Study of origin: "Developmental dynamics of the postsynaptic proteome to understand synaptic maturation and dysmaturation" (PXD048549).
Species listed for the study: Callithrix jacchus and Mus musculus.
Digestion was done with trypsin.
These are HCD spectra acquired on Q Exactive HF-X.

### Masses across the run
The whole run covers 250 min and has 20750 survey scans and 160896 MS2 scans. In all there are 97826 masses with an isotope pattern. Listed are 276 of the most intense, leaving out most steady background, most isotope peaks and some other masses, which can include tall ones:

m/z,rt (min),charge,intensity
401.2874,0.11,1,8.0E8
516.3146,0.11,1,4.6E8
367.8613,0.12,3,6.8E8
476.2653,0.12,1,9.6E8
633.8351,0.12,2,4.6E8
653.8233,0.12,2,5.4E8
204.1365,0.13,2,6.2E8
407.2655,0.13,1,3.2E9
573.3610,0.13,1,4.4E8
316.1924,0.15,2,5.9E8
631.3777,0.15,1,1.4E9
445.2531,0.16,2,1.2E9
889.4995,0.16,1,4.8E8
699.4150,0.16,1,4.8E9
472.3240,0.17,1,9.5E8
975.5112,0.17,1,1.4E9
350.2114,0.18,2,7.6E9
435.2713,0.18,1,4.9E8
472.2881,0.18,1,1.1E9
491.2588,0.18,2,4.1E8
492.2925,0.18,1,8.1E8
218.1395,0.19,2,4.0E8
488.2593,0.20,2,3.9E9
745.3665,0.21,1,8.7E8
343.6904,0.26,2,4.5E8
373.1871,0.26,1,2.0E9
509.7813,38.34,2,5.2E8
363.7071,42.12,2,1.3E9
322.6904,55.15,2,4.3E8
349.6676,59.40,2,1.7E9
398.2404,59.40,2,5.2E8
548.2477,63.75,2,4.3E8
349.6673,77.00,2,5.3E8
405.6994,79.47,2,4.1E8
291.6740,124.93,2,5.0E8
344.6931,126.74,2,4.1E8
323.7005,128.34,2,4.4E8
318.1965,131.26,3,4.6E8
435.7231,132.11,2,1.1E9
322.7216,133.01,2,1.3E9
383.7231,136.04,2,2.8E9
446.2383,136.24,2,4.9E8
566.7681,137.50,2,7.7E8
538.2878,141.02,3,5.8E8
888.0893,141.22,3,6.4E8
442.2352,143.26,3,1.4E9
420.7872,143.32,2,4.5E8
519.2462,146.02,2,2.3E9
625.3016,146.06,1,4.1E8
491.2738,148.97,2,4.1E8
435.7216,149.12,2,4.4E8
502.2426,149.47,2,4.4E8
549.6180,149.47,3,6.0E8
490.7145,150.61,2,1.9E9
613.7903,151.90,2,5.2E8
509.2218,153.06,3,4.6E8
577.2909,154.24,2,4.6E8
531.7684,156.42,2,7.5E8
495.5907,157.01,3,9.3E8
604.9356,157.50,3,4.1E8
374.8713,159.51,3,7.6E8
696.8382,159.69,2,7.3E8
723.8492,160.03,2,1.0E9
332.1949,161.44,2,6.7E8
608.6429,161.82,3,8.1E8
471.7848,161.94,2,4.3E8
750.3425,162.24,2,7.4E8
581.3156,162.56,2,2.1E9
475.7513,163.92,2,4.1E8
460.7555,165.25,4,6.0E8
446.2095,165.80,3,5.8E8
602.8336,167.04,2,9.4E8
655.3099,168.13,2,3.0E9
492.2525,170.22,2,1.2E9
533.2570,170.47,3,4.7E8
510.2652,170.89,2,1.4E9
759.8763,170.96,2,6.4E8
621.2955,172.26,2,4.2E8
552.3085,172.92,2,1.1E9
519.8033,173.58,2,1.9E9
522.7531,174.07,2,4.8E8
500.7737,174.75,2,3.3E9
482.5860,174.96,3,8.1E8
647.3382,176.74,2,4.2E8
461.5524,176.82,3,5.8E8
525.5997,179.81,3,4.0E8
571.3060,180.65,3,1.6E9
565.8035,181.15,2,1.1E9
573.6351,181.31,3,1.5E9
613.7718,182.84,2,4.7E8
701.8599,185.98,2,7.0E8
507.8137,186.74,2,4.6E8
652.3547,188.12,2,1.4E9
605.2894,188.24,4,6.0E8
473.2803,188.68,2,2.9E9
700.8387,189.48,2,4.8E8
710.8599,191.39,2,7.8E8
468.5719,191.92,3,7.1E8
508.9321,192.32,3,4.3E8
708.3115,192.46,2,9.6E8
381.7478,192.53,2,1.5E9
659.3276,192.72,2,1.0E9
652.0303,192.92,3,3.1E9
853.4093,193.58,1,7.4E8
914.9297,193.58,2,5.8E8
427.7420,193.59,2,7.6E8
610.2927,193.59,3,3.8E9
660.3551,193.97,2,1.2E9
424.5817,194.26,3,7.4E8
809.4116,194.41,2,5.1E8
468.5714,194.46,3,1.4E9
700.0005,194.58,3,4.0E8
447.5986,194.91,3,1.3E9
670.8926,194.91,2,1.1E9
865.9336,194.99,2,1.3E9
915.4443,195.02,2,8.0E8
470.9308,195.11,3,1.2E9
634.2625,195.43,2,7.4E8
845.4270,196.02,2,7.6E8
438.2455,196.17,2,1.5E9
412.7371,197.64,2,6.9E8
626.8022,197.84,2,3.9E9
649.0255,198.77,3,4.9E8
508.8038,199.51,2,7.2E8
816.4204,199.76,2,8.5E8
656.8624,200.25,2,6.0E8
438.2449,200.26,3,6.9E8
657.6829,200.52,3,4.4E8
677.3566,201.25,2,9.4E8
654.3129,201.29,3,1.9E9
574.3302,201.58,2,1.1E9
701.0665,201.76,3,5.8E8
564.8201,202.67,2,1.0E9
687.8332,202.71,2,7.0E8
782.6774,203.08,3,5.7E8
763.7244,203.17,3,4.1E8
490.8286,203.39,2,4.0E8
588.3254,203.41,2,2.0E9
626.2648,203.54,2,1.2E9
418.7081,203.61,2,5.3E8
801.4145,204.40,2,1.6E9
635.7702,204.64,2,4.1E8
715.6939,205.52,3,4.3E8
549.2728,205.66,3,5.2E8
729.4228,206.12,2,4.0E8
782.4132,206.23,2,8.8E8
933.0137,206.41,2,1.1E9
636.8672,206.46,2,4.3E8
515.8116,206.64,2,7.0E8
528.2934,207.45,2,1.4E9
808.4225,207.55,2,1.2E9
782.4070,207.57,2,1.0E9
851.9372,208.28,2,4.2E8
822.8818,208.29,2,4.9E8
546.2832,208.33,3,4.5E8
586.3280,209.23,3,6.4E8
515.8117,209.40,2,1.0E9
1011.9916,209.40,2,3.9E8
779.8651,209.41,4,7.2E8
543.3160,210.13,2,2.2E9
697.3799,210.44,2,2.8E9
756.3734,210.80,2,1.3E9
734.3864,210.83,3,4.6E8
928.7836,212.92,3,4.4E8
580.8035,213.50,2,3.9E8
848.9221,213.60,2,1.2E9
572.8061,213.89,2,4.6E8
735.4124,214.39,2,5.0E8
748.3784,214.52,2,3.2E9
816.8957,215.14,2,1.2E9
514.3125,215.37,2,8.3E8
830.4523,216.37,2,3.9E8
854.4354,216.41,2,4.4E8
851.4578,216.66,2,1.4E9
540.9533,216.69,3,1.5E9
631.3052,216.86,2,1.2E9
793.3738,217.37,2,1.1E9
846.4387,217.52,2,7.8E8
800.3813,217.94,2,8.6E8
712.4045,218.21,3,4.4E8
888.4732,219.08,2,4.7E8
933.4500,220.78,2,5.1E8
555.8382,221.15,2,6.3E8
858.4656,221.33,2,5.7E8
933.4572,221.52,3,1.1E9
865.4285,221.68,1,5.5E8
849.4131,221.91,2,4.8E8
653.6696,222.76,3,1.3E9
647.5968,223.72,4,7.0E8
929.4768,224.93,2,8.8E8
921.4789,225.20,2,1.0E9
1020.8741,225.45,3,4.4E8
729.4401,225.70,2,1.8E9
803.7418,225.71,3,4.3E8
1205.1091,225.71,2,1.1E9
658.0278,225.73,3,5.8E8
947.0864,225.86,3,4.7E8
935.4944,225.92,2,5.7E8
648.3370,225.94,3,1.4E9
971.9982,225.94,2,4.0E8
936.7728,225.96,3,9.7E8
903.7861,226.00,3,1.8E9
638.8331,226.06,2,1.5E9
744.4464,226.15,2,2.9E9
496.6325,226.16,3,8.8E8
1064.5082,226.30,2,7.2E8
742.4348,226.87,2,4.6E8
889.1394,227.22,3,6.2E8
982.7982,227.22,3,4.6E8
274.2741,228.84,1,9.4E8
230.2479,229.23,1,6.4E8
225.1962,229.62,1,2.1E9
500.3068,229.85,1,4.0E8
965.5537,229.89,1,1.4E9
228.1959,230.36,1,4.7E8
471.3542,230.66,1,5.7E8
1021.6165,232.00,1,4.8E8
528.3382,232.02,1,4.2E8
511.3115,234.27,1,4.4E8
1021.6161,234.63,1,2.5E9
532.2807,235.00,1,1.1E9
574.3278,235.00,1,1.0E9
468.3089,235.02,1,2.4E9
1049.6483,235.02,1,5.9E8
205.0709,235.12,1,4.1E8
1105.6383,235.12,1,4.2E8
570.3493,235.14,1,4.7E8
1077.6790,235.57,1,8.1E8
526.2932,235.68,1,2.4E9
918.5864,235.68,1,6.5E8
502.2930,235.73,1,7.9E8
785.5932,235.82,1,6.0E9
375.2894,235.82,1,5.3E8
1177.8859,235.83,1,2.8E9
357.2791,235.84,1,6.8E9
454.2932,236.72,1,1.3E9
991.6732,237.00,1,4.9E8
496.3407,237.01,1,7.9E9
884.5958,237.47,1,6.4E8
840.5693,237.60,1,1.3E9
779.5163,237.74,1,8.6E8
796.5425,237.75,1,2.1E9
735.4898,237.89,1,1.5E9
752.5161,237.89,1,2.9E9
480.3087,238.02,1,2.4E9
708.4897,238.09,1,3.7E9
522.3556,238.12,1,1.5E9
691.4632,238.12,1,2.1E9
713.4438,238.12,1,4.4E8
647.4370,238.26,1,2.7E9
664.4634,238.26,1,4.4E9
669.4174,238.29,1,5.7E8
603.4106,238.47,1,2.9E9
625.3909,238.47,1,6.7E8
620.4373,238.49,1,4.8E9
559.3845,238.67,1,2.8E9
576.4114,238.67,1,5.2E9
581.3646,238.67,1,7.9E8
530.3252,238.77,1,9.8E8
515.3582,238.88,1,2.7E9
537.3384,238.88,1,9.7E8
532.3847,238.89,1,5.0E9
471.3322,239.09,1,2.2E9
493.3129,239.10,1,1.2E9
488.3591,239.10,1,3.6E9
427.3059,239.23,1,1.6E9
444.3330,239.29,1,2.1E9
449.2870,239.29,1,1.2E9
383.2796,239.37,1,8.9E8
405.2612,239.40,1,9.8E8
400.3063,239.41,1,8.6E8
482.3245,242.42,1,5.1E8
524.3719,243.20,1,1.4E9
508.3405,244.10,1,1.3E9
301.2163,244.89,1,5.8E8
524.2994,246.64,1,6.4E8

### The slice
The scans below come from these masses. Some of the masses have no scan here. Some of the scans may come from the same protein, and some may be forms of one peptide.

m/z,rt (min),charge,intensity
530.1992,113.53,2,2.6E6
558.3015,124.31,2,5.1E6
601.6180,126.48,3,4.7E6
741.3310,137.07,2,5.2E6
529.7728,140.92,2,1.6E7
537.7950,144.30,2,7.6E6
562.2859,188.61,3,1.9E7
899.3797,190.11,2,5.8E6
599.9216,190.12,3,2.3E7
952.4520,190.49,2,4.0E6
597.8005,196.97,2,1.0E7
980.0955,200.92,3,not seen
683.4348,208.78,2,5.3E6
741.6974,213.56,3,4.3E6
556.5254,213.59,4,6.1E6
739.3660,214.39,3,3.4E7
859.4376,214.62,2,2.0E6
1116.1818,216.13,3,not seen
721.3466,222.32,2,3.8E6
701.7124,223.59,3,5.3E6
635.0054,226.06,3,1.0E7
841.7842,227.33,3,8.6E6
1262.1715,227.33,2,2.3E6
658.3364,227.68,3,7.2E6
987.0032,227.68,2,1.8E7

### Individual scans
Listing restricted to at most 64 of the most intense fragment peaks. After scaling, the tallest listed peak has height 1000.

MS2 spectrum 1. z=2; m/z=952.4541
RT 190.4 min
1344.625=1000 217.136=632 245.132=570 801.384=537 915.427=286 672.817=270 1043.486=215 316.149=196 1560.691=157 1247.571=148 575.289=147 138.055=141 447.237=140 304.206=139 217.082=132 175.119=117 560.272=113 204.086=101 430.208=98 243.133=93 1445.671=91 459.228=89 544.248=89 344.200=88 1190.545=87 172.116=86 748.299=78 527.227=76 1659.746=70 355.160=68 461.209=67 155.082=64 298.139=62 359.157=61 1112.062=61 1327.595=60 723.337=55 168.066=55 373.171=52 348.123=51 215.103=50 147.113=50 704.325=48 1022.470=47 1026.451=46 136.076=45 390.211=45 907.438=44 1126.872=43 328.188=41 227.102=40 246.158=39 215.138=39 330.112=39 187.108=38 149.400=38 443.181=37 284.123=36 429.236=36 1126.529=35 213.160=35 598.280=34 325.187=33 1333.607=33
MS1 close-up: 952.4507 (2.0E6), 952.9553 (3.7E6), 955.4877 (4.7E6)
Peaks accounted for:
y(1)+ +R 175.119
y(2)+ +A 246.158
y(4)+ +GS 390.211
y(5)+ +G 447.237
y(6)+ +Q 575.289
y(7)+ +E 704.325
y(8)+ +P 801.384
y(9)+ +N 915.427
y(10)+ +Q 1043.486
y(11)+ +F 1190.545
y(12)+ +G 1247.571
y(13)+ +P 1344.625
y(13)++ 672.817
y(14)+ +T 1445.671
y(14)++ 723.337
y(15)+ +D 1560.691
y(16)+ +V 1659.746
b(2)+ +MI 245.132
b(3)+ +V 344.200
b(4)+ +D 459.228
b(5)+ +T 560.272
y(5)-NH3+ 430.208
y(10)-NH3+ 1026.451
y(13)-NH3+ 1327.595
a(2)+ 217.136
PG internal 155.082
VD-CO internal 187.108
IV internal 213.160
VD internal 215.103
DT internal 217.082
PE internal 227.102
VDT-H2O internal 298.139
VDT internal 316.149
IVD internal 328.188
PEQ internal 355.160
IVDT internal 429.236
PGFQN internal 544.248
Call: MIVDTPGFQNPEQGGSAR (99%)

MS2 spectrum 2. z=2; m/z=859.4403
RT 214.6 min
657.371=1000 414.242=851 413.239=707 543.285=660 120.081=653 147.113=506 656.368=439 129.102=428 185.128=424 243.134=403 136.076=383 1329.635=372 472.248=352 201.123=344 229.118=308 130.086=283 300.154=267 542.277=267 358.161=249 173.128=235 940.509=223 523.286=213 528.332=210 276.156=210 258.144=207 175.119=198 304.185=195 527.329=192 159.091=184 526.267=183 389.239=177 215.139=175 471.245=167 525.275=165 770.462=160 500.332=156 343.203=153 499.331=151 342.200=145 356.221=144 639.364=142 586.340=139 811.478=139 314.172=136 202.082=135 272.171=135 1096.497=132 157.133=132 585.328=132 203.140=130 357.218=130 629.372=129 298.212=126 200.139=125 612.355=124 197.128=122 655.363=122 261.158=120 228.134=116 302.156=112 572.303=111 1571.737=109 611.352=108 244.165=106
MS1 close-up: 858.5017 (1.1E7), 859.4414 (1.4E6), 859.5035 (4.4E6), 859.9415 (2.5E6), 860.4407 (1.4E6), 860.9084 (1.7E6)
Peaks accounted for:
y(1)+ +K 147.113
y(2)+ +E 276.156
y(3)+ +L 389.239
b(8)+ 940.509
b(11)+ +C(+58.01)LD 1329.635
y(1)-H2O+ 129.102
y(1)-NH3+ 130.086
y(2)-H2O+ 258.144
Call: RAVEELLEC(+58.01)LDLEK (90%)

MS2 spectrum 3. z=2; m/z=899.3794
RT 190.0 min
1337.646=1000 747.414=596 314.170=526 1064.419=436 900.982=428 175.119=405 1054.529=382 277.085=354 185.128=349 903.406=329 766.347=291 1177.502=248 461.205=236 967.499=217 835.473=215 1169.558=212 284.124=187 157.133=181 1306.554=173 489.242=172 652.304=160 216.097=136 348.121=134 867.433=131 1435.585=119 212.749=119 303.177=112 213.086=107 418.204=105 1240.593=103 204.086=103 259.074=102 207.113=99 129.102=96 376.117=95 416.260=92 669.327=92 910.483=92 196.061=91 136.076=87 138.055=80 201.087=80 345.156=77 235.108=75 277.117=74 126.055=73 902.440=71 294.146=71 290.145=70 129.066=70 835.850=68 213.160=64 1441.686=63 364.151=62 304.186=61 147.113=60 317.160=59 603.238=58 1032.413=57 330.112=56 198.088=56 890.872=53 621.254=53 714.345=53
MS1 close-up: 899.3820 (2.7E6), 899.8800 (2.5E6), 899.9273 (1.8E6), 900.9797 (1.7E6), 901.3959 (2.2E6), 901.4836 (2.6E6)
Peaks accounted for:
y(1)+ +R 175.119
y(2)+ +D 290.145
y(3)+ +Q 418.204
y(4)+ +A 489.242
y(5)+ +Y 652.304
y(6)+ +N 766.347
y(7)+ +H 903.406
y(8)+ +C(+58.01) 1064.419
y(9)+ +L 1177.502
y(10)+ +E 1306.554
y(11)+ +E 1435.585
b(2)+ +GA 129.066
b(3)+ +S 216.097
b(6)+ +FEE 621.254
b(9)+ +LC(+58.01)H 1032.413
b(3)-H2O+ 198.088
b(4)-H2O+ 345.156
b(6)-H2O+ 603.238
parent-NH3++ 890.872
SFE internal 364.151
immonium Y 136.076
Call: GASFEELC(+58.01)HNYAQDR (99%)
Probably mixed in: LAEM(+15.99)PADSGYPAYLGAR, charge 2, m/z 899.43; its peaks: b(2)+ 185.128, y(3)+ 303.177, b(3)+ 314.170, y(4)+ 416.260, b(4)+ 461.205, y(7)+ 747.414, y(8)+ 910.483, y(9)+ 967.499, y(10)+ 1054.529, y(11)+ 1169.558, y(12)+ 1240.593, y(13)+ 1337.646

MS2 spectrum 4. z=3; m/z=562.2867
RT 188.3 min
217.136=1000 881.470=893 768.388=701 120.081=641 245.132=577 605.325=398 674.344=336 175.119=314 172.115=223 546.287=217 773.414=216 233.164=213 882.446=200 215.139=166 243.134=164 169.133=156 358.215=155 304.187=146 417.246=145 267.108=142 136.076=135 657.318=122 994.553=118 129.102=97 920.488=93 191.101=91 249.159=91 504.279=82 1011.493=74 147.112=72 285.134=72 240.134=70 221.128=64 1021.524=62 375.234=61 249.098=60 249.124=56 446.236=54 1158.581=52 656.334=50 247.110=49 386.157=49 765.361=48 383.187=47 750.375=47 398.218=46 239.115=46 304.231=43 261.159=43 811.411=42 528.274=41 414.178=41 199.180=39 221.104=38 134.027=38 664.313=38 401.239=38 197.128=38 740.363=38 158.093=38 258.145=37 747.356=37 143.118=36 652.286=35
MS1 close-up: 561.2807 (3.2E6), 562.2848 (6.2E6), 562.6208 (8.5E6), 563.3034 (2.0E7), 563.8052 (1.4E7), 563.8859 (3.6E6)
Peaks accounted for:
y(1)+ +R 175.119
y(3)+ +LE 417.246
y(4)+ +E 546.287
y(5)+ +Q 674.344
y(6)+ +V 773.414
y(7)+ +F 920.488
y(8)+ +T 1021.524
y(9)+ +H 1158.581
b(2)+ +LF 261.159
b(3)+ +H 398.218
b(5)+ +EH 664.313
b(6)+ +T 765.361
b(6)++ 383.187
b(8)+ +FV 1011.493
y(1)-NH3+ 158.093
y(4)-H2O+ 528.274
y(5)-H2O+ 656.334
y(5)-NH3+ 657.318
b(6)-H2O+ 747.356
a(2)+ 233.164
FHE internal 414.178
immonium F 120.081
Call: LFHEHTFVQELER (99%)

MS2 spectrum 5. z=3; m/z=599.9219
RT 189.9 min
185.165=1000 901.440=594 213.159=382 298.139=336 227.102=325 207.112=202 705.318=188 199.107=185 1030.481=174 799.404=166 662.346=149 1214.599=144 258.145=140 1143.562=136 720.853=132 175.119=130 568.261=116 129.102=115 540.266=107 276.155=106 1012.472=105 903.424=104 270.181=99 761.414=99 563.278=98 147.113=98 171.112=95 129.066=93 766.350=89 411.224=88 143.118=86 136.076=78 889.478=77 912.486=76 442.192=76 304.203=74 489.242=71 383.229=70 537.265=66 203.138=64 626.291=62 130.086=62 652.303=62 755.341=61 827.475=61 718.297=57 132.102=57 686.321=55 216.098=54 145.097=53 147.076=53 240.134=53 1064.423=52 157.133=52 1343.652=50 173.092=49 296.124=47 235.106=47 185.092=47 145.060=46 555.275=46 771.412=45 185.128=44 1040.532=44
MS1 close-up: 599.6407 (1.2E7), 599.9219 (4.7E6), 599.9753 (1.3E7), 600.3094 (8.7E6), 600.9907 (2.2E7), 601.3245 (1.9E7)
Same neutral mass as scan 3, in a different charge state and at about the same time. Shared peaks include that scan's b(2)+, b(3)+, y(1)+, y(4)+, y(5)+, y(6)+ and y(8)+.
Peaks accounted for:
y(1)+ +R 175.119
y(4)+ +AQD 489.242
y(5)+ +Y 652.303
y(6)+ +N 766.350
y(8)+ +C(+58.01)H 1064.423
y(11)++ +EEL 718.297
b(2)+ +GA 129.066
b(3)+ +S 216.098
immonium Y 136.076
Call: GASFEELC(+58.01)HNYAQDR (90%)

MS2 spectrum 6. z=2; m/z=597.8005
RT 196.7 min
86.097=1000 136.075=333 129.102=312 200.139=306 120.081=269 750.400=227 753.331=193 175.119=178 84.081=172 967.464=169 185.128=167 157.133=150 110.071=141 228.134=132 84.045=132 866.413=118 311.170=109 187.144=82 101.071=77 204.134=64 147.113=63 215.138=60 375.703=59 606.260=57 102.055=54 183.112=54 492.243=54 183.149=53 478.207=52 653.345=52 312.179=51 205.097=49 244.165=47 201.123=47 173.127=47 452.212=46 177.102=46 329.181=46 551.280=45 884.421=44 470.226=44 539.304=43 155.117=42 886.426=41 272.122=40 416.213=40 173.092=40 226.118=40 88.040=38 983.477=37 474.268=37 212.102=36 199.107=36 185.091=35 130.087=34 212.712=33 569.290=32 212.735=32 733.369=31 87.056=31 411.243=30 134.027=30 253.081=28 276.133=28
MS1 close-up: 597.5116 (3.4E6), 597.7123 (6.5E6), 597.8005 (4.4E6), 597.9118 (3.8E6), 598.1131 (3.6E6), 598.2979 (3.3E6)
Peaks accounted for:
y(1)+ +R 175.119
y(4)+ +AAC(+58.01) 478.207
y(5)+ +Q 606.260
y(6)+ +F 753.331
y(7)+ +L 866.413
y(8)+ +T 967.464
b(2)+ +NL 228.134
b(3)+ +T 329.181
b(3)-H2O+ 311.170
a(1)+ 87.056
a(2)+ 200.139
LT-CO internal 187.144
LT internal 215.138
FQ internal 276.133
immonium Q-NH3 84.045
immonium L/I 86.097
immonium Q 101.071
immonium F 120.081
Call: NLTLFQAAC(+58.01)R (99%)

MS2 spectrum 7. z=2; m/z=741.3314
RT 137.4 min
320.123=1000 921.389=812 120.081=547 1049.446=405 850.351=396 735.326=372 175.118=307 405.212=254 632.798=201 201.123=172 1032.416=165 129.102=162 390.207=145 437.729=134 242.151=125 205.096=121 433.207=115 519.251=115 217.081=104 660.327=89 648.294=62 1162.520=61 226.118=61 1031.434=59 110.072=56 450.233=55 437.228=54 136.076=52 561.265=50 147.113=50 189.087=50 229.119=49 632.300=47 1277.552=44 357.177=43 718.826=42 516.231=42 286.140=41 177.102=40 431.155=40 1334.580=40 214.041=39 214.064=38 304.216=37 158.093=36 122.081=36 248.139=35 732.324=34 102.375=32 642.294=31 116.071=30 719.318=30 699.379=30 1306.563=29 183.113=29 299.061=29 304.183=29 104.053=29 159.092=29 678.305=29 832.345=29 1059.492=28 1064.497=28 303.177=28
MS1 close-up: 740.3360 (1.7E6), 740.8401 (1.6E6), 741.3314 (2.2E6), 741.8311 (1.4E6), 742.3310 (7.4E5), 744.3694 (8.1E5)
Peaks accounted for:
y(1)+ +R 175.118
y(2)+ +Q 303.177
y(3)+ +S 390.207
y(4)+ +E 519.251
y(5)+ +E 648.294
y(6)+ +S 735.326
y(7)+ +D 850.351
y(8)+ +A 921.389
y(9)+ +Q 1049.446
y(10)+ +L 1162.520
y(11)+ +D 1277.552
y(12)+ +G 1334.580
b(2)+ +FG 205.096
b(3)+ +D 320.123
b(4)+ +L 433.207
b(5)+ +Q 561.265
b(6)+ +A 632.300
y(1)-NH3+ 158.093
y(7)-H2O+ 832.345
y(9)-H2O+ 1031.434
y(9)-NH3+ 1032.416
a(2)+ 177.102
a(4)+ 405.212
parent-H2O++ 732.324
SE-CO internal 189.087
DL-CO internal 201.123
SE internal 217.081
DL internal 229.119
LQ internal 242.151
GDL internal 286.140
DLQ internal 357.177
immonium F 120.081
Call: FGDLQADSEESQR (99%)

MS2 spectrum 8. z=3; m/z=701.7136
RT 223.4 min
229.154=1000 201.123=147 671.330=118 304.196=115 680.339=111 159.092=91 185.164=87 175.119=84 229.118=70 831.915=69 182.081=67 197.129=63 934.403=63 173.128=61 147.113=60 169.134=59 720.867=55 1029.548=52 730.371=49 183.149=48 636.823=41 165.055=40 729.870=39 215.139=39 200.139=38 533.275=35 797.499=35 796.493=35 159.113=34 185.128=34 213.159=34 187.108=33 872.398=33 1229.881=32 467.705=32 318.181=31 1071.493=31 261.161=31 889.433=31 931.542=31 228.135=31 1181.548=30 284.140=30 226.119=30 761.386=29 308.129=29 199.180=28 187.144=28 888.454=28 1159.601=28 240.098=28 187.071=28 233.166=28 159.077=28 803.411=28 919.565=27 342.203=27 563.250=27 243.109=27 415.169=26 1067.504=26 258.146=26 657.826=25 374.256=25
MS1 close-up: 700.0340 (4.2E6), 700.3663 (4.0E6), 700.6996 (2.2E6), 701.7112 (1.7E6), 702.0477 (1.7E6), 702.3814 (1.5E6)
Peaks accounted for:
y(2)+ +PL 229.154
b(9)+ 1029.548
b(11)++ +EN 636.823
b(12)++ +S 680.339
b(13)++ +V 729.870
b(14)++ +F 803.411
b(15)++ +G 831.915
b(16)++ +I 888.454
b(12)-H2O++ 671.330
b(13)-H2O++ 720.867
SV-CO internal 159.113
VP-CO internal 169.134
LA internal 185.128
IV-CO internal 185.164
SV internal 187.108
VP internal 197.129
LN-CO internal 200.139
IV internal 213.159
LN internal 228.135
FGI internal 318.181
b(13)++ isotope 730.371
Call: TELHLNHLAENSVFGIVPL (90%)

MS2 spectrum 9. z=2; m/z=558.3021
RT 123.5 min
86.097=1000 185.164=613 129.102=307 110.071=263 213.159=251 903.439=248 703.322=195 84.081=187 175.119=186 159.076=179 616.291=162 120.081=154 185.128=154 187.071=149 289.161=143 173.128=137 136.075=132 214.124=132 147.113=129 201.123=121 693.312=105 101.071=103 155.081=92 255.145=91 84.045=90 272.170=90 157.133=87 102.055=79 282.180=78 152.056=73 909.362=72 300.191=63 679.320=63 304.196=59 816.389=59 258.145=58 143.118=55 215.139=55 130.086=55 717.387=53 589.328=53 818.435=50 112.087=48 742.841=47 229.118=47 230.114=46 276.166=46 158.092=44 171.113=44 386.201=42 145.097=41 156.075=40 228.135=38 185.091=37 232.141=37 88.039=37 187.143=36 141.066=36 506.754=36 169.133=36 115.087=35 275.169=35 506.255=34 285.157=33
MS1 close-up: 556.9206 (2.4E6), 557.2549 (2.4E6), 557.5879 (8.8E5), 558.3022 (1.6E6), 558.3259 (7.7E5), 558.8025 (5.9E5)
Peaks accounted for:
y(1)+ +K 147.113
y(2)+ +Q 275.169
y(5)+ +PDE 616.291
y(6)+ +S 703.322
y(8)+ +SI 903.439
b(2)+ +VL 213.159
b(3)+ +S 300.191
y(1)-H2O+ 129.102
y(1)-NH3+ 130.086
y(2)-NH3+ 258.145
y(3)-H2O+ 386.201
b(3)-H2O+ 282.180
a(2)+ 185.164
LS-CO internal 173.128
SP internal 185.091
LS internal 201.123
immonium E-H2O 84.045
immonium K-NH3 84.081
immonium L/I 86.097
immonium D 88.039
immonium Q 101.071
immonium E 102.055
Call: VLSISPDEQK (99%)

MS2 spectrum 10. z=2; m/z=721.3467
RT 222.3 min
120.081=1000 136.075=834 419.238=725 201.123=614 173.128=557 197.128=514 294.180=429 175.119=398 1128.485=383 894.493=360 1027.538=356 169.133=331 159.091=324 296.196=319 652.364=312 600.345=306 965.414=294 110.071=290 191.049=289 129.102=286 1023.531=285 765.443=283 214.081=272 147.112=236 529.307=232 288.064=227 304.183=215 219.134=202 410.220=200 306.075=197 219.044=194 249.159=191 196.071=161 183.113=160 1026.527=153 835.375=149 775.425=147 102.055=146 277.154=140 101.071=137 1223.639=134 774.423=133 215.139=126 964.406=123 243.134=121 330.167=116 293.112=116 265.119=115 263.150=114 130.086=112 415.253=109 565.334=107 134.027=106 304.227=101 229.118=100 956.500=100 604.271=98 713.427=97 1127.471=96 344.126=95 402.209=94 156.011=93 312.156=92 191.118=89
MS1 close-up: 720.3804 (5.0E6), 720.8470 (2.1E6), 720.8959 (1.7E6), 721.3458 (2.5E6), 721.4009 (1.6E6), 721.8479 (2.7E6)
Peaks accounted for:
y(1)+ +K 147.112
y(2)+ +F 294.180
y(5)+ +SAI 565.334
y(6)+ +S 652.364
y(7)+ +L 765.443
y(8)+ +E 894.493
y(9)+ +E 1023.531
y(11)+ +SL 1223.639
b(2)+ +GC(+58.01) 219.044
b(3)+ +S 306.075
b(9)+ 964.406
y(1)-H2O+ 129.102
y(1)-NH3+ 130.086
y(2)-NH3+ 277.154
b(3)-H2O+ 288.064
a(2)+ 191.049
SLE-H2O internal 312.156
SLE internal 330.167
immonium E 102.055
immonium F 120.081
Call: GC(+58.01)SLEELSSAIFK (99%)

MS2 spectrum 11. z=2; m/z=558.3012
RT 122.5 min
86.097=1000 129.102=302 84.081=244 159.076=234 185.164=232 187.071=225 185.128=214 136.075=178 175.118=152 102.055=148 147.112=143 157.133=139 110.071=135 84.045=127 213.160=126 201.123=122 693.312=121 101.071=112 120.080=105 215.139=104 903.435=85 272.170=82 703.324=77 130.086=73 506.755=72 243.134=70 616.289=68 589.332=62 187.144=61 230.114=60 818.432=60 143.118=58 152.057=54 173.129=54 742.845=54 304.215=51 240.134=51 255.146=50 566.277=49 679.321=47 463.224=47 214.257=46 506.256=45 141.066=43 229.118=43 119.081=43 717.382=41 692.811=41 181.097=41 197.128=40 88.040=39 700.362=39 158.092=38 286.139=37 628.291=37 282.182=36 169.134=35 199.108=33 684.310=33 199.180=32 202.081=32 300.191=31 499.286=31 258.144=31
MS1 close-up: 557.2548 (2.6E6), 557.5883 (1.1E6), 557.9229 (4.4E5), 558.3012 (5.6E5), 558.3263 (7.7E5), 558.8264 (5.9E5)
The same precursor as scan 9. The peaks in common include that scan's b(2)+, b(3)+, y(1)+, y(5)+, y(6)+ and y(8)+.
Peaks accounted for:
y(1)+ +K 147.112
y(5)+ 616.289
y(6)+ +S 703.324
y(8)+ +SI 903.435
b(2)+ +VL 213.160
b(3)+ +S 300.191
y(1)-H2O+ 129.102
y(1)-NH3+ 130.086
y(2)-NH3+ 258.144
b(3)-H2O+ 282.182
a(2)+ 185.164
immonium E-H2O 84.045
immonium K-NH3 84.081
immonium L/I 86.097
immonium D 88.040
immonium Q 101.071
immonium E 102.055
Call: VLSISPDEQK (99%)

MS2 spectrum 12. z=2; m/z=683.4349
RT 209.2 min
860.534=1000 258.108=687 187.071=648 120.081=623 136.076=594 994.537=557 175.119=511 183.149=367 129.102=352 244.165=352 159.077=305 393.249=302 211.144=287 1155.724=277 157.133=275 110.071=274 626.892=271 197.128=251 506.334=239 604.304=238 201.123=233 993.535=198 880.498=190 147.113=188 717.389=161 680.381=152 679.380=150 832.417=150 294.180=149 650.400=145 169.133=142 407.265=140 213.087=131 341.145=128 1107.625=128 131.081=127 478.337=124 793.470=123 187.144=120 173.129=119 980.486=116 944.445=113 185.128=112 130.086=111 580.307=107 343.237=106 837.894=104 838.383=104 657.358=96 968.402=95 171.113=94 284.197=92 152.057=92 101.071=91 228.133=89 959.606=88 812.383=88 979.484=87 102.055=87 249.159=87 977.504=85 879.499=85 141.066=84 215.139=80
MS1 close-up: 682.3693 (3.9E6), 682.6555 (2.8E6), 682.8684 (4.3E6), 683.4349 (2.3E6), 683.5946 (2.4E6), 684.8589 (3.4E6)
Peaks accounted for:
y(1)+ +R 175.119
y(6)+ 650.400
y(8)+ +PL 860.534
y(9)+ +V 959.606
y(11)+ +PV 1155.724
y(12)++ +P 626.892
b(2)+ +LP 211.144
b(4)+ +PV 407.265
b(5)+ +V 506.334
a(2)+ 183.149
a(5)+ 478.337
PPV internal 294.180
PPVV internal 393.249
Call: LPPVVPLPPPALR (99%)
Probably mixed in: DAAINSLVEIYR, charge 2, m/z 682.37; its peaks: b(2)+ 187.071, b(3)+ 258.108, y(4)+ 580.307, y(5)+ 679.380, y(7)+ 879.499, y(8)+ 993.535

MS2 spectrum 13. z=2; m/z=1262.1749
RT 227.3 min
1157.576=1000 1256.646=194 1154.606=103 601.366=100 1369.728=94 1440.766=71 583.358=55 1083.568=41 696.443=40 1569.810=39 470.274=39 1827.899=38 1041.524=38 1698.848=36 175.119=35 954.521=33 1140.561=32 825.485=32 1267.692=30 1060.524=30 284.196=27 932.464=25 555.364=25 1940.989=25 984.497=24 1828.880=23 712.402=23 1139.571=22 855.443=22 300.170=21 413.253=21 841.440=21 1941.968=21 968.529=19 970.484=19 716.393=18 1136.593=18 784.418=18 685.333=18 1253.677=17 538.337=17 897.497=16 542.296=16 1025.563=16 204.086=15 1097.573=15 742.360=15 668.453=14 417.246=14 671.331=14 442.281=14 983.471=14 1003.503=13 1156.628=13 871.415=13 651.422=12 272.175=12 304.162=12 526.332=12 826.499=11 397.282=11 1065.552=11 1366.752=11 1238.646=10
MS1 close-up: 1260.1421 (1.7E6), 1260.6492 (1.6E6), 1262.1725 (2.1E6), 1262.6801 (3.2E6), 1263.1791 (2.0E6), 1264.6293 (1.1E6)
Peaks accounted for:
y(1)+ +R 175.119
y(2)+ +E 304.162
y(3)+ +L 417.246
y(5)+ +AL 601.366
y(6)+ +D 716.393
y(8)+ +SE 932.464
y(9)+ +A 1003.503
y(10)+ +G 1060.524
y(11)+ +P 1157.576
y(12)+ +V 1256.646
y(13)+ +L 1369.728
y(14)+ +A 1440.766
y(15)+ +E 1569.810
y(16)+ +E 1698.848
y(17)+ +E 1827.899
y(18)+ +L 1940.989
b(3)+ +GLL 284.196
b(4)+ +W 470.274
b(5)+ +L 583.358
b(6)+ +L 696.443
b(7)+ +E 825.485
b(8)+ +E 954.521
b(9)+ +E 1083.568
b(10)+ +A 1154.606
b(11)+ +L 1267.692
b(12)+ +V 1366.752
y(11)-H2O+ 1139.571
b(9)-H2O+ 1065.552
b(10)-H2O+ 1136.593
a(4)+ 442.281
a(5)+ 555.364
a(6)+ 668.453
LW-CO internal 272.175
LW internal 300.170
LLW internal 413.253
WLLE internal 542.296
Call: GLLWLLEEEALVPGASEDALLER (99%)

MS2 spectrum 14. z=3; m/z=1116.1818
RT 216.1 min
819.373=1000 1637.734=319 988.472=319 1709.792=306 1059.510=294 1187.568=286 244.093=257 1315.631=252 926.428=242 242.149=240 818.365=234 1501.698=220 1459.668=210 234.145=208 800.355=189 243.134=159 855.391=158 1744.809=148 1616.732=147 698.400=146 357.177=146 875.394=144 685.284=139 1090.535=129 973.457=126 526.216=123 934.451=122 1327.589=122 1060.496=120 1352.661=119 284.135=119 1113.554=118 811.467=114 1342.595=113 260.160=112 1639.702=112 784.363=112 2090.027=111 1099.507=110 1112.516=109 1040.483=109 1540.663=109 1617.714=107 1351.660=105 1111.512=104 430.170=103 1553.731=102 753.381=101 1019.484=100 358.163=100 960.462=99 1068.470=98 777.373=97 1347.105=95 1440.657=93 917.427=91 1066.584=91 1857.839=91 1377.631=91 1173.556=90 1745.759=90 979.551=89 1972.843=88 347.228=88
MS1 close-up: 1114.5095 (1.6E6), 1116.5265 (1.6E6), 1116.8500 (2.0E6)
Peaks accounted for:
y(2)+ +HQ 284.135
y(6)+ 685.284
y(7)+ +V 784.363
y(8)+ +A 855.391
y(9)+ +A 926.428
y(11)+ +SV 1112.516
y(13)+ +DD 1342.595
y(15)+ +PT 1540.663
y(16)+ +P 1637.734
y(16)++ 819.373
b(6)+ 777.373
b(9)+ +ELA 1090.535
b(11)+ +FD 1352.661
b(14)+ +DLE 1709.792
b(18)++ 1060.496
y(17)-NH3++ 875.394
VAA internal 242.149
ENI internal 357.177
DLE internal 358.163
PPTDD internal 526.216
Call: YKEENIELAFDDLEPPTDDSVAAVDQASHQ (90%)

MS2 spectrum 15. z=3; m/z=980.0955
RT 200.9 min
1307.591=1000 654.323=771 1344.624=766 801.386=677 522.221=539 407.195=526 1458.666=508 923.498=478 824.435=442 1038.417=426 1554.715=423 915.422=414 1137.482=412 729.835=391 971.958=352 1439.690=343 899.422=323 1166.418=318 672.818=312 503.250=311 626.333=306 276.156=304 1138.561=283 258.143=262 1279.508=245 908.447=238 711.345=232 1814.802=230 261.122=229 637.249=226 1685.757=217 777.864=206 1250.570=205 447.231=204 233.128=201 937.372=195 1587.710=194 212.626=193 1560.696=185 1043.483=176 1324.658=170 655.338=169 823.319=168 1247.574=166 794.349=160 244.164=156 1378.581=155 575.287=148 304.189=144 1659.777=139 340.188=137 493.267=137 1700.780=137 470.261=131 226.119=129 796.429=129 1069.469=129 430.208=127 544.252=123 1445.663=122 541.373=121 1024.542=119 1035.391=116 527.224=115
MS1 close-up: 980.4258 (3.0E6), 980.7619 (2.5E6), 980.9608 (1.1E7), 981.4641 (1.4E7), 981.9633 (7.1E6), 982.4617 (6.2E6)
Relative to scan 1, the neutral mass is about 1034.37 Da heavier. Shared peaks include that scan's y(9)+, y(10)+, y(12)+, y(13)+, y(13)++, y(14)+, y(15)+ and y(16)+. Moved by the same mass: that scan's b(2)+ to 1279.508 (b(11)+ here), b(3)+ to 1378.581 (b(12)+ here).
Peaks accounted for:
y(5)+ 447.231
y(6)+ +Q 575.287
y(8)+ +PE 801.386
y(9)+ +N 915.422
y(10)+ +Q 1043.483
y(12)+ +GF 1247.574
y(13)+ +P 1344.624
y(13)++ 672.818
y(14)+ +T 1445.663
y(15)+ +D 1560.696
y(16)+ +V 1659.777
b(5)+ 527.224
b(9)+ 1035.391
b(10)+ +M 1166.418
b(11)+ +I 1279.508
b(12)+ +V 1378.581
b(19)++ 1069.469
y(5)-NH3+ 430.208
PGFQN internal 544.252
Call: SSQHSLC(+58.01)SM(+15.99)MIVDTPGFQNPEQGGSAR (95%) or SSQHSLC(+58.01)SMM(+15.99)IVDTPGFQNPEQGGSAR (5%)

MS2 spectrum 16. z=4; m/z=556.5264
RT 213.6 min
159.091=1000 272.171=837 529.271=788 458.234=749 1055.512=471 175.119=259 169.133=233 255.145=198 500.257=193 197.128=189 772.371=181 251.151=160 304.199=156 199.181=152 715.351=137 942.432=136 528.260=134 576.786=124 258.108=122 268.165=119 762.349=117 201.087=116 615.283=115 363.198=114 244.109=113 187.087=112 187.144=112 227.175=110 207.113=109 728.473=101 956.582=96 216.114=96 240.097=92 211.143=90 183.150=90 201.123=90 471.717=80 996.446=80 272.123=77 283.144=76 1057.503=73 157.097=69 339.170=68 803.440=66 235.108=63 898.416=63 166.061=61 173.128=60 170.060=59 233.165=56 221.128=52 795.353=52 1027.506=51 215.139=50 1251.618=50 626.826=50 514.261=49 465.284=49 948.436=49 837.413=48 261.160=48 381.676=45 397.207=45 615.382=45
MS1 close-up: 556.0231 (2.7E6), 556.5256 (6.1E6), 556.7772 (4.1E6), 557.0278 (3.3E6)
Peaks accounted for:
y(1)+ +R 175.119
y(2)+ +P 272.171
y(4)+ +GE 458.234
y(5)+ +A 529.271
y(6)+ +W 715.351
y(7)+ +G 772.371
b(2)+ +LH 251.151
b(6)+ 795.353
b(7)+ +F 942.432
b(7)++ 471.717
b(8)+ +L 1055.512
b(8)++ 528.260
b(9)++ +P 576.786
y(2)-NH3+ 255.145
PV-CO internal 169.133
LP-CO internal 183.150
PV internal 197.128
AE internal 201.087
LP internal 211.143
GW-CO internal 216.114
FL-CO internal 233.165
AEG-H2O internal 240.097
GW internal 244.109
AEG internal 258.108
FL internal 261.160
PVA internal 268.165
PVAE internal 397.207
immonium W 159.091
Call: LHFVHC(+58.01)FLPVAEGWAGEPR (99%)

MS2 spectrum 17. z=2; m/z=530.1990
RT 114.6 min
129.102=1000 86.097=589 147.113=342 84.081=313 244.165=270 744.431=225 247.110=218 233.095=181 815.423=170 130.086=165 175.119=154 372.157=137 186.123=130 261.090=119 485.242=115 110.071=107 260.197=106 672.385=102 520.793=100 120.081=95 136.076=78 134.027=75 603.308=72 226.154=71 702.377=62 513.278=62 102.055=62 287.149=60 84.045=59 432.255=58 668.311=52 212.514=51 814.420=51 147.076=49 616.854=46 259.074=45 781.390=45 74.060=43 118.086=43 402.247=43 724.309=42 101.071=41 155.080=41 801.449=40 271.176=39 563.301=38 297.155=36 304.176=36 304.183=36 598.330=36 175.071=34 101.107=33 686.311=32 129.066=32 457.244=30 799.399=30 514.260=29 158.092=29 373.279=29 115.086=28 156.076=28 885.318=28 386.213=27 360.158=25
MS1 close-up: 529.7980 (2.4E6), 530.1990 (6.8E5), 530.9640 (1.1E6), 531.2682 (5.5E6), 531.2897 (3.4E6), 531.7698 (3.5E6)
Peaks accounted for:
y(1)+ +R 175.119
y(4)+ +GLS 432.255
y(5)+ +M 563.301
y(6)+ +C(+58.01) 724.309
y(7)+ +C(+58.01) 885.318
b(2)+ +SS 175.071
y(1)-NH3+ 158.092
a(2)+ 147.076
immonium L/I 86.097
Call: SSC(+58.01)C(+58.01)MGLSR (98%)

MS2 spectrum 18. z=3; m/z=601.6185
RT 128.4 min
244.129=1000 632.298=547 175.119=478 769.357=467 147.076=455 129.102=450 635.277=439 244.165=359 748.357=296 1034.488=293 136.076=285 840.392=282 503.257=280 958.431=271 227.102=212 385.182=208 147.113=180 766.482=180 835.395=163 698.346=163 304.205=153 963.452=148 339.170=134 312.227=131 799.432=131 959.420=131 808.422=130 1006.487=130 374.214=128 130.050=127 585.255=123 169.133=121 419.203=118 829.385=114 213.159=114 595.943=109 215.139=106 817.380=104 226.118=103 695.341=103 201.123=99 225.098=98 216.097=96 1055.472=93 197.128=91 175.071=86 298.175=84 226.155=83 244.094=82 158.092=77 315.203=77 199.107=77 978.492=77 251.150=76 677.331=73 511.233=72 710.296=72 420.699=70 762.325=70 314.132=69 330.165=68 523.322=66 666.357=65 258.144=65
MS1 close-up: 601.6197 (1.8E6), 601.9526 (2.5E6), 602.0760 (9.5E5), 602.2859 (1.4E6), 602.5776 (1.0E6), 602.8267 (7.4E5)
Peaks accounted for:
y(1)+ +R 175.119
y(3)+ +AQ 374.214
y(4)+ +E 503.257
y(5)+ +E 632.298
y(6)+ +H 769.357
y(6)++ 385.182
y(7)+ +A 840.392
y(7)++ 420.699
b(3)+ +RFD 419.203
b(5)+ +SE 635.277
b(6)+ +L 748.357
b(7)+ +S 835.395
b(8)+ +Q 963.452
b(9)+ +A 1034.488
y(1)-NH3+ 158.092
b(7)-H2O+ 817.380
a(9)+ 1006.487
parent-NH3+++ 595.943
SEL internal 330.165
Call: RFDSELSQAHEEAQR (99%)

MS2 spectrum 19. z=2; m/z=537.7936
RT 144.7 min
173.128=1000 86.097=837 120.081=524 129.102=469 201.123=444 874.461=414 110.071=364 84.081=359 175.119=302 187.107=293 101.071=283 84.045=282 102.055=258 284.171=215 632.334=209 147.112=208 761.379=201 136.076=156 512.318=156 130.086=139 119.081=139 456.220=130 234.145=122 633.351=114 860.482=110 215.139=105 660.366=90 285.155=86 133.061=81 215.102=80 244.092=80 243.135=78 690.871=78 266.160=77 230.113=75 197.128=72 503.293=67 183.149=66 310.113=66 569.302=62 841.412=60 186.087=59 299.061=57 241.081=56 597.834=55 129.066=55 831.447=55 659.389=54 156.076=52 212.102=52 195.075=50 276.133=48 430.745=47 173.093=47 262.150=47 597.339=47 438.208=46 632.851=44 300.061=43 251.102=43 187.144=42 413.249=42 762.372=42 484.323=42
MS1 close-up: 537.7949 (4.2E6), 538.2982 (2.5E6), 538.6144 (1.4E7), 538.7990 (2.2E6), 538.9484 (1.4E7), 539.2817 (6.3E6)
Peaks accounted for:
y(1)+ +R 175.119
y(2)+ +S 262.150
y(4)+ +QL 503.293
y(5)+ +E 632.334
y(6)+ +E 761.379
y(7)+ +L 874.461
b(2)+ +TV 201.123
a(2)+ 173.128
immonium E-H2O 84.045
immonium L/I 86.097
immonium Q 101.071
immonium E 102.055
Call: TVLEEQLSR (99%)

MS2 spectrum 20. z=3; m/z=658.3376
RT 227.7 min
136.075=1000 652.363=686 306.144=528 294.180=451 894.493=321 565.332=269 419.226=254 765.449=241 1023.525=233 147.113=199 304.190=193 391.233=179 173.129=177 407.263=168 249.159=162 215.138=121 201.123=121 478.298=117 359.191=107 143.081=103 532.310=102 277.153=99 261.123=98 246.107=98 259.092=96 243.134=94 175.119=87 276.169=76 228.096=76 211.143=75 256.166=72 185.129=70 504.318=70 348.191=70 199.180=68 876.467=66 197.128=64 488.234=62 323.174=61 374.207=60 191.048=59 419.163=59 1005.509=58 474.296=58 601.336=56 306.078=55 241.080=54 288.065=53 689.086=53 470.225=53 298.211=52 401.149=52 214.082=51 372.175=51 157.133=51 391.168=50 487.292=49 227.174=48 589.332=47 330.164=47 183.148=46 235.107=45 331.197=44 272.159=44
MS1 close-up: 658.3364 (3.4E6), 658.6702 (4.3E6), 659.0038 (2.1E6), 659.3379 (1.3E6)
Compared with scan 10, the neutral mass is about 531.31 Da heavier. Shared peaks include scan 10's y(1)+, y(2)+, y(5)+, y(6)+, y(7)+, y(8)+ and y(9)+.
Peaks accounted for:
y(1)+ +K 147.113
y(2)+ +F 294.180
y(3)+ +I 407.263
y(4)+ +A 478.298
y(5)+ +S 565.332
y(6)+ +S 652.363
y(7)+ +L 765.449
y(8)+ +E 894.493
y(9)+ +E 1023.525
b(2)+ +AA 143.081
b(3)+ +Y 306.144
b(4)+ +L 419.226
b(5)+ +L 532.310
b(6)+ +G 589.332
y(2)-H2O+ 276.169
y(2)-NH3+ 277.153
y(9)-H2O+ 1005.509
a(4)+ 391.233
a(5)+ 504.318
AI-CO internal 157.133
SL-CO internal 173.129
AI internal 185.129
LL-CO internal 199.180
SL internal 201.123
LE-CO internal 215.138
LL internal 227.174
SSA-H2O internal 228.096
AY internal 235.107
EE-H2O internal 241.080
LE internal 243.134
SSA internal 246.107
EE internal 259.092
SAI internal 272.159
SLE internal 330.164
AYL internal 348.191
LSSA internal 359.191
LEE internal 372.175
immonium Y 136.075
Call: AAYLLGC(+58.01)SLEELSSAIFK (99%)

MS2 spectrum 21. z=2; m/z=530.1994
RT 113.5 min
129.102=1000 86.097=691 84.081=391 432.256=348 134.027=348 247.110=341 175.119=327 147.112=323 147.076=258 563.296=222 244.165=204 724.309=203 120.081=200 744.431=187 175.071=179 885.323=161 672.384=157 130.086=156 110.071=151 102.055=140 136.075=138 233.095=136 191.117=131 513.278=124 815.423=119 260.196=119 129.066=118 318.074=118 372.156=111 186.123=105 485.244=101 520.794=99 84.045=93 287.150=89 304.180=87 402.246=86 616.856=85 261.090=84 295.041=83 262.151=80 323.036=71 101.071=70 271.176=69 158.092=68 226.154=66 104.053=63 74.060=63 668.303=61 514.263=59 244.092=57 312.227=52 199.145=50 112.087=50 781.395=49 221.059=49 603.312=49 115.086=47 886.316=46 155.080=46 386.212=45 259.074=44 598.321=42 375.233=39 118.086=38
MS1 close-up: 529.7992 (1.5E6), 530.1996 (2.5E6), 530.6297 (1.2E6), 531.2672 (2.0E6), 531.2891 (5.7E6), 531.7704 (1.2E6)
Same precursor as scan 17. Shared peaks include scan 17's b(2)+, y(1)+, y(4)+, y(5)+, y(6)+ and y(7)+.
Peaks accounted for:
y(1)+ +R 175.119
y(2)+ +S 262.151
y(3)+ +L 375.233
y(4)+ +G 432.256
y(5)+ +M 563.296
y(6)+ +C(+58.01) 724.309
y(7)+ +C(+58.01) 885.323
b(2)+ +SS 175.071
y(1)-NH3+ 158.092
b(3)-H2O+ 318.074
a(2)+ 147.076
immonium L/I 86.097
immonium M 104.053
immonium R-NH3 112.087
Call: SSC(+58.01)C(+58.01)MGLSR (99%)

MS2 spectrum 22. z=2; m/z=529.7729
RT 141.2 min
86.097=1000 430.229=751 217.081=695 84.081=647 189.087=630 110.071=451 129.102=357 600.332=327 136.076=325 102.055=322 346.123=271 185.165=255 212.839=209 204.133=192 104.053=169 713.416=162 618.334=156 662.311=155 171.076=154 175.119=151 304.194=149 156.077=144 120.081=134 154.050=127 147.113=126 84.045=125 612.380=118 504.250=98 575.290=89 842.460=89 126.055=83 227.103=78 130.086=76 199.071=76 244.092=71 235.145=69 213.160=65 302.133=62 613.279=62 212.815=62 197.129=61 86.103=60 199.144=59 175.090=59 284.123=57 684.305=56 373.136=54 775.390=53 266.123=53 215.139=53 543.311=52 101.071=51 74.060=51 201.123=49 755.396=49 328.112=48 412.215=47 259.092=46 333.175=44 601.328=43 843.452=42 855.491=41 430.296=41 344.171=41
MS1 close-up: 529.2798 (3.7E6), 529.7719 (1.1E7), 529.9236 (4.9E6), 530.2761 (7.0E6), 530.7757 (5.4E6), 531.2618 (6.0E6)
Peaks accounted for:
y(1)+ +K 147.113
y(2)+ +G 204.133
y(3)+ +E 333.175
y(4)+ +P 430.229
y(5)+ +L 543.311
y(6)+ +G 600.332
y(7)+ +L 713.416
y(8)+ +E 842.460
b(2)+ +SE 217.081
b(3)+ +E 346.123
y(1)-H2O+ 129.102
y(1)-NH3+ 130.086
y(4)-H2O+ 412.215
b(2)-H2O+ 199.071
b(3)-H2O+ 328.112
a(2)+ 189.087
PE internal 227.103
EE internal 259.092
PEG internal 284.123
immonium E-H2O 84.045
immonium K-NH3 84.081
immonium L/I 86.097
immonium E 102.055
Call: SEELGLPEGK (99%)

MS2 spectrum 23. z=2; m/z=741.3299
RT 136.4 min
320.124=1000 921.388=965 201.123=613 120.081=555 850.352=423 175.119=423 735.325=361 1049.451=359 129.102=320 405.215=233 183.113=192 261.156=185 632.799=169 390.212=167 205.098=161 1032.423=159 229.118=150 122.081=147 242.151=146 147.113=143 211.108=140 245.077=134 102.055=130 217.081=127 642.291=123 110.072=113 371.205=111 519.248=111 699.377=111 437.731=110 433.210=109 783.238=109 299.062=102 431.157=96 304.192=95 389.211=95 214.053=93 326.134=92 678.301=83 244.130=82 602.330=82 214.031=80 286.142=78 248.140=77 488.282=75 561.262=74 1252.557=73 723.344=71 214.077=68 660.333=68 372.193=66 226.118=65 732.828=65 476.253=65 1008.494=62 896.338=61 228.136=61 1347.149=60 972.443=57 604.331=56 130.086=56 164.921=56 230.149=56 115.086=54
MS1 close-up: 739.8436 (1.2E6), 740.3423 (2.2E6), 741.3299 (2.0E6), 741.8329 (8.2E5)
Same precursor as scan 7. The peaks in common include scan 7's b(5)+, y(1)+, y(3)+, y(4)+, y(6)+, y(7)+, y(8)+ and y(9)+.
Peaks accounted for:
y(1)+ +R 175.119
y(3)+ +SQ 390.212
y(4)+ +E 519.248
y(6)+ +SE 735.325
y(7)+ +D 850.352
y(8)+ +A 921.388
y(9)+ +Q 1049.451
b(2)+ +FG 205.098
b(3)+ +D 320.124
b(4)+ +L 433.210
b(5)+ +Q 561.262
y(3)-H2O+ 372.193
y(9)-NH3+ 1032.423
a(4)+ 405.215
parent-NH3++ 732.828
DL-CO internal 201.123
SE internal 217.081
DL internal 229.118
LQ internal 242.151
GDL internal 286.142
immonium E 102.055
immonium F 120.081
Call: FGDLQADSEESQR (99%)

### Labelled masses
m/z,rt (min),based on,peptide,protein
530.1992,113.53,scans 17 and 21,SSC(+58.01)C(+58.01)MGLSR,MYO18A
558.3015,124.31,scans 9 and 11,VLSISPDEQK,MYO18A
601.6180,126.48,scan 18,RFDSELSQAHEEAQR,MYO18A
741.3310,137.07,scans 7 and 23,FGDLQADSEESQR,MYO18A
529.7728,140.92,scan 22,SEELGLPEGK,MYO18A
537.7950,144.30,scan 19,TVLEEQLSR,a variant or close relative of MYO18A
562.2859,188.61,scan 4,LFHEHTFVQELER,MYO18A
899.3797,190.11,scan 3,GASFEELC(+58.01)HNYAQDR,MYO18A
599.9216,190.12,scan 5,GASFEELC(+58.01)HNYAQDR,MYO18A
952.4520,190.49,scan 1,MIVDTPGFQNPEQGGSAR,MYO18A
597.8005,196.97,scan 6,NLTLFQAAC(+58.01)R,MYO18A
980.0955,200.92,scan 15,SSQHSLC(+58.01)SM(+15.99)MIVDTPGFQNPEQGGSAR (site uncertain),MYO18A
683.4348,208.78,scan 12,LPPVVPLPPPALR,MYO18A
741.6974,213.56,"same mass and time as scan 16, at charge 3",LHFVHC(+58.01)FLPVAEGWAGEPR,MYO18A
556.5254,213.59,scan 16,LHFVHC(+58.01)FLPVAEGWAGEPR,MYO18A
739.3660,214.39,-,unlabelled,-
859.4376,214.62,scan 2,RAVEELLEC(+58.01)LDLEK,MYO18A
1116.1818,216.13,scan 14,YKEENIELAFDDLEPPTDDSVAAVDQASHQ,MYO18A
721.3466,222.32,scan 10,GC(+58.01)SLEELSSAIFK,MYO18A
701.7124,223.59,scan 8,TELHLNHLAENSVFGIVPL,MYO18A
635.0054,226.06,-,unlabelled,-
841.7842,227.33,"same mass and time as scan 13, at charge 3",GLLWLLEEEALVPGASEDALLER,MYO18A
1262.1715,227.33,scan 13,GLLWLLEEEALVPGASEDALLER,MYO18A
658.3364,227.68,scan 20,AAYLLGC(+58.01)SLEELSSAIFK,MYO18A
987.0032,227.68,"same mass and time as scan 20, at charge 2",AAYLLGC(+58.01)SLEELSSAIFK,MYO18A

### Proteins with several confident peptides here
- Scans 1, 2, 3, 4, 5, 6, 7, 8, 9, 10, 11, 12, 13, 14, 15, 16, 17, 18, 19, 20, 21, 22 and 23: 19 peptides of Unconventional myosin-XVIIIa (MYO18A, U3BYE8) or of its close relatives.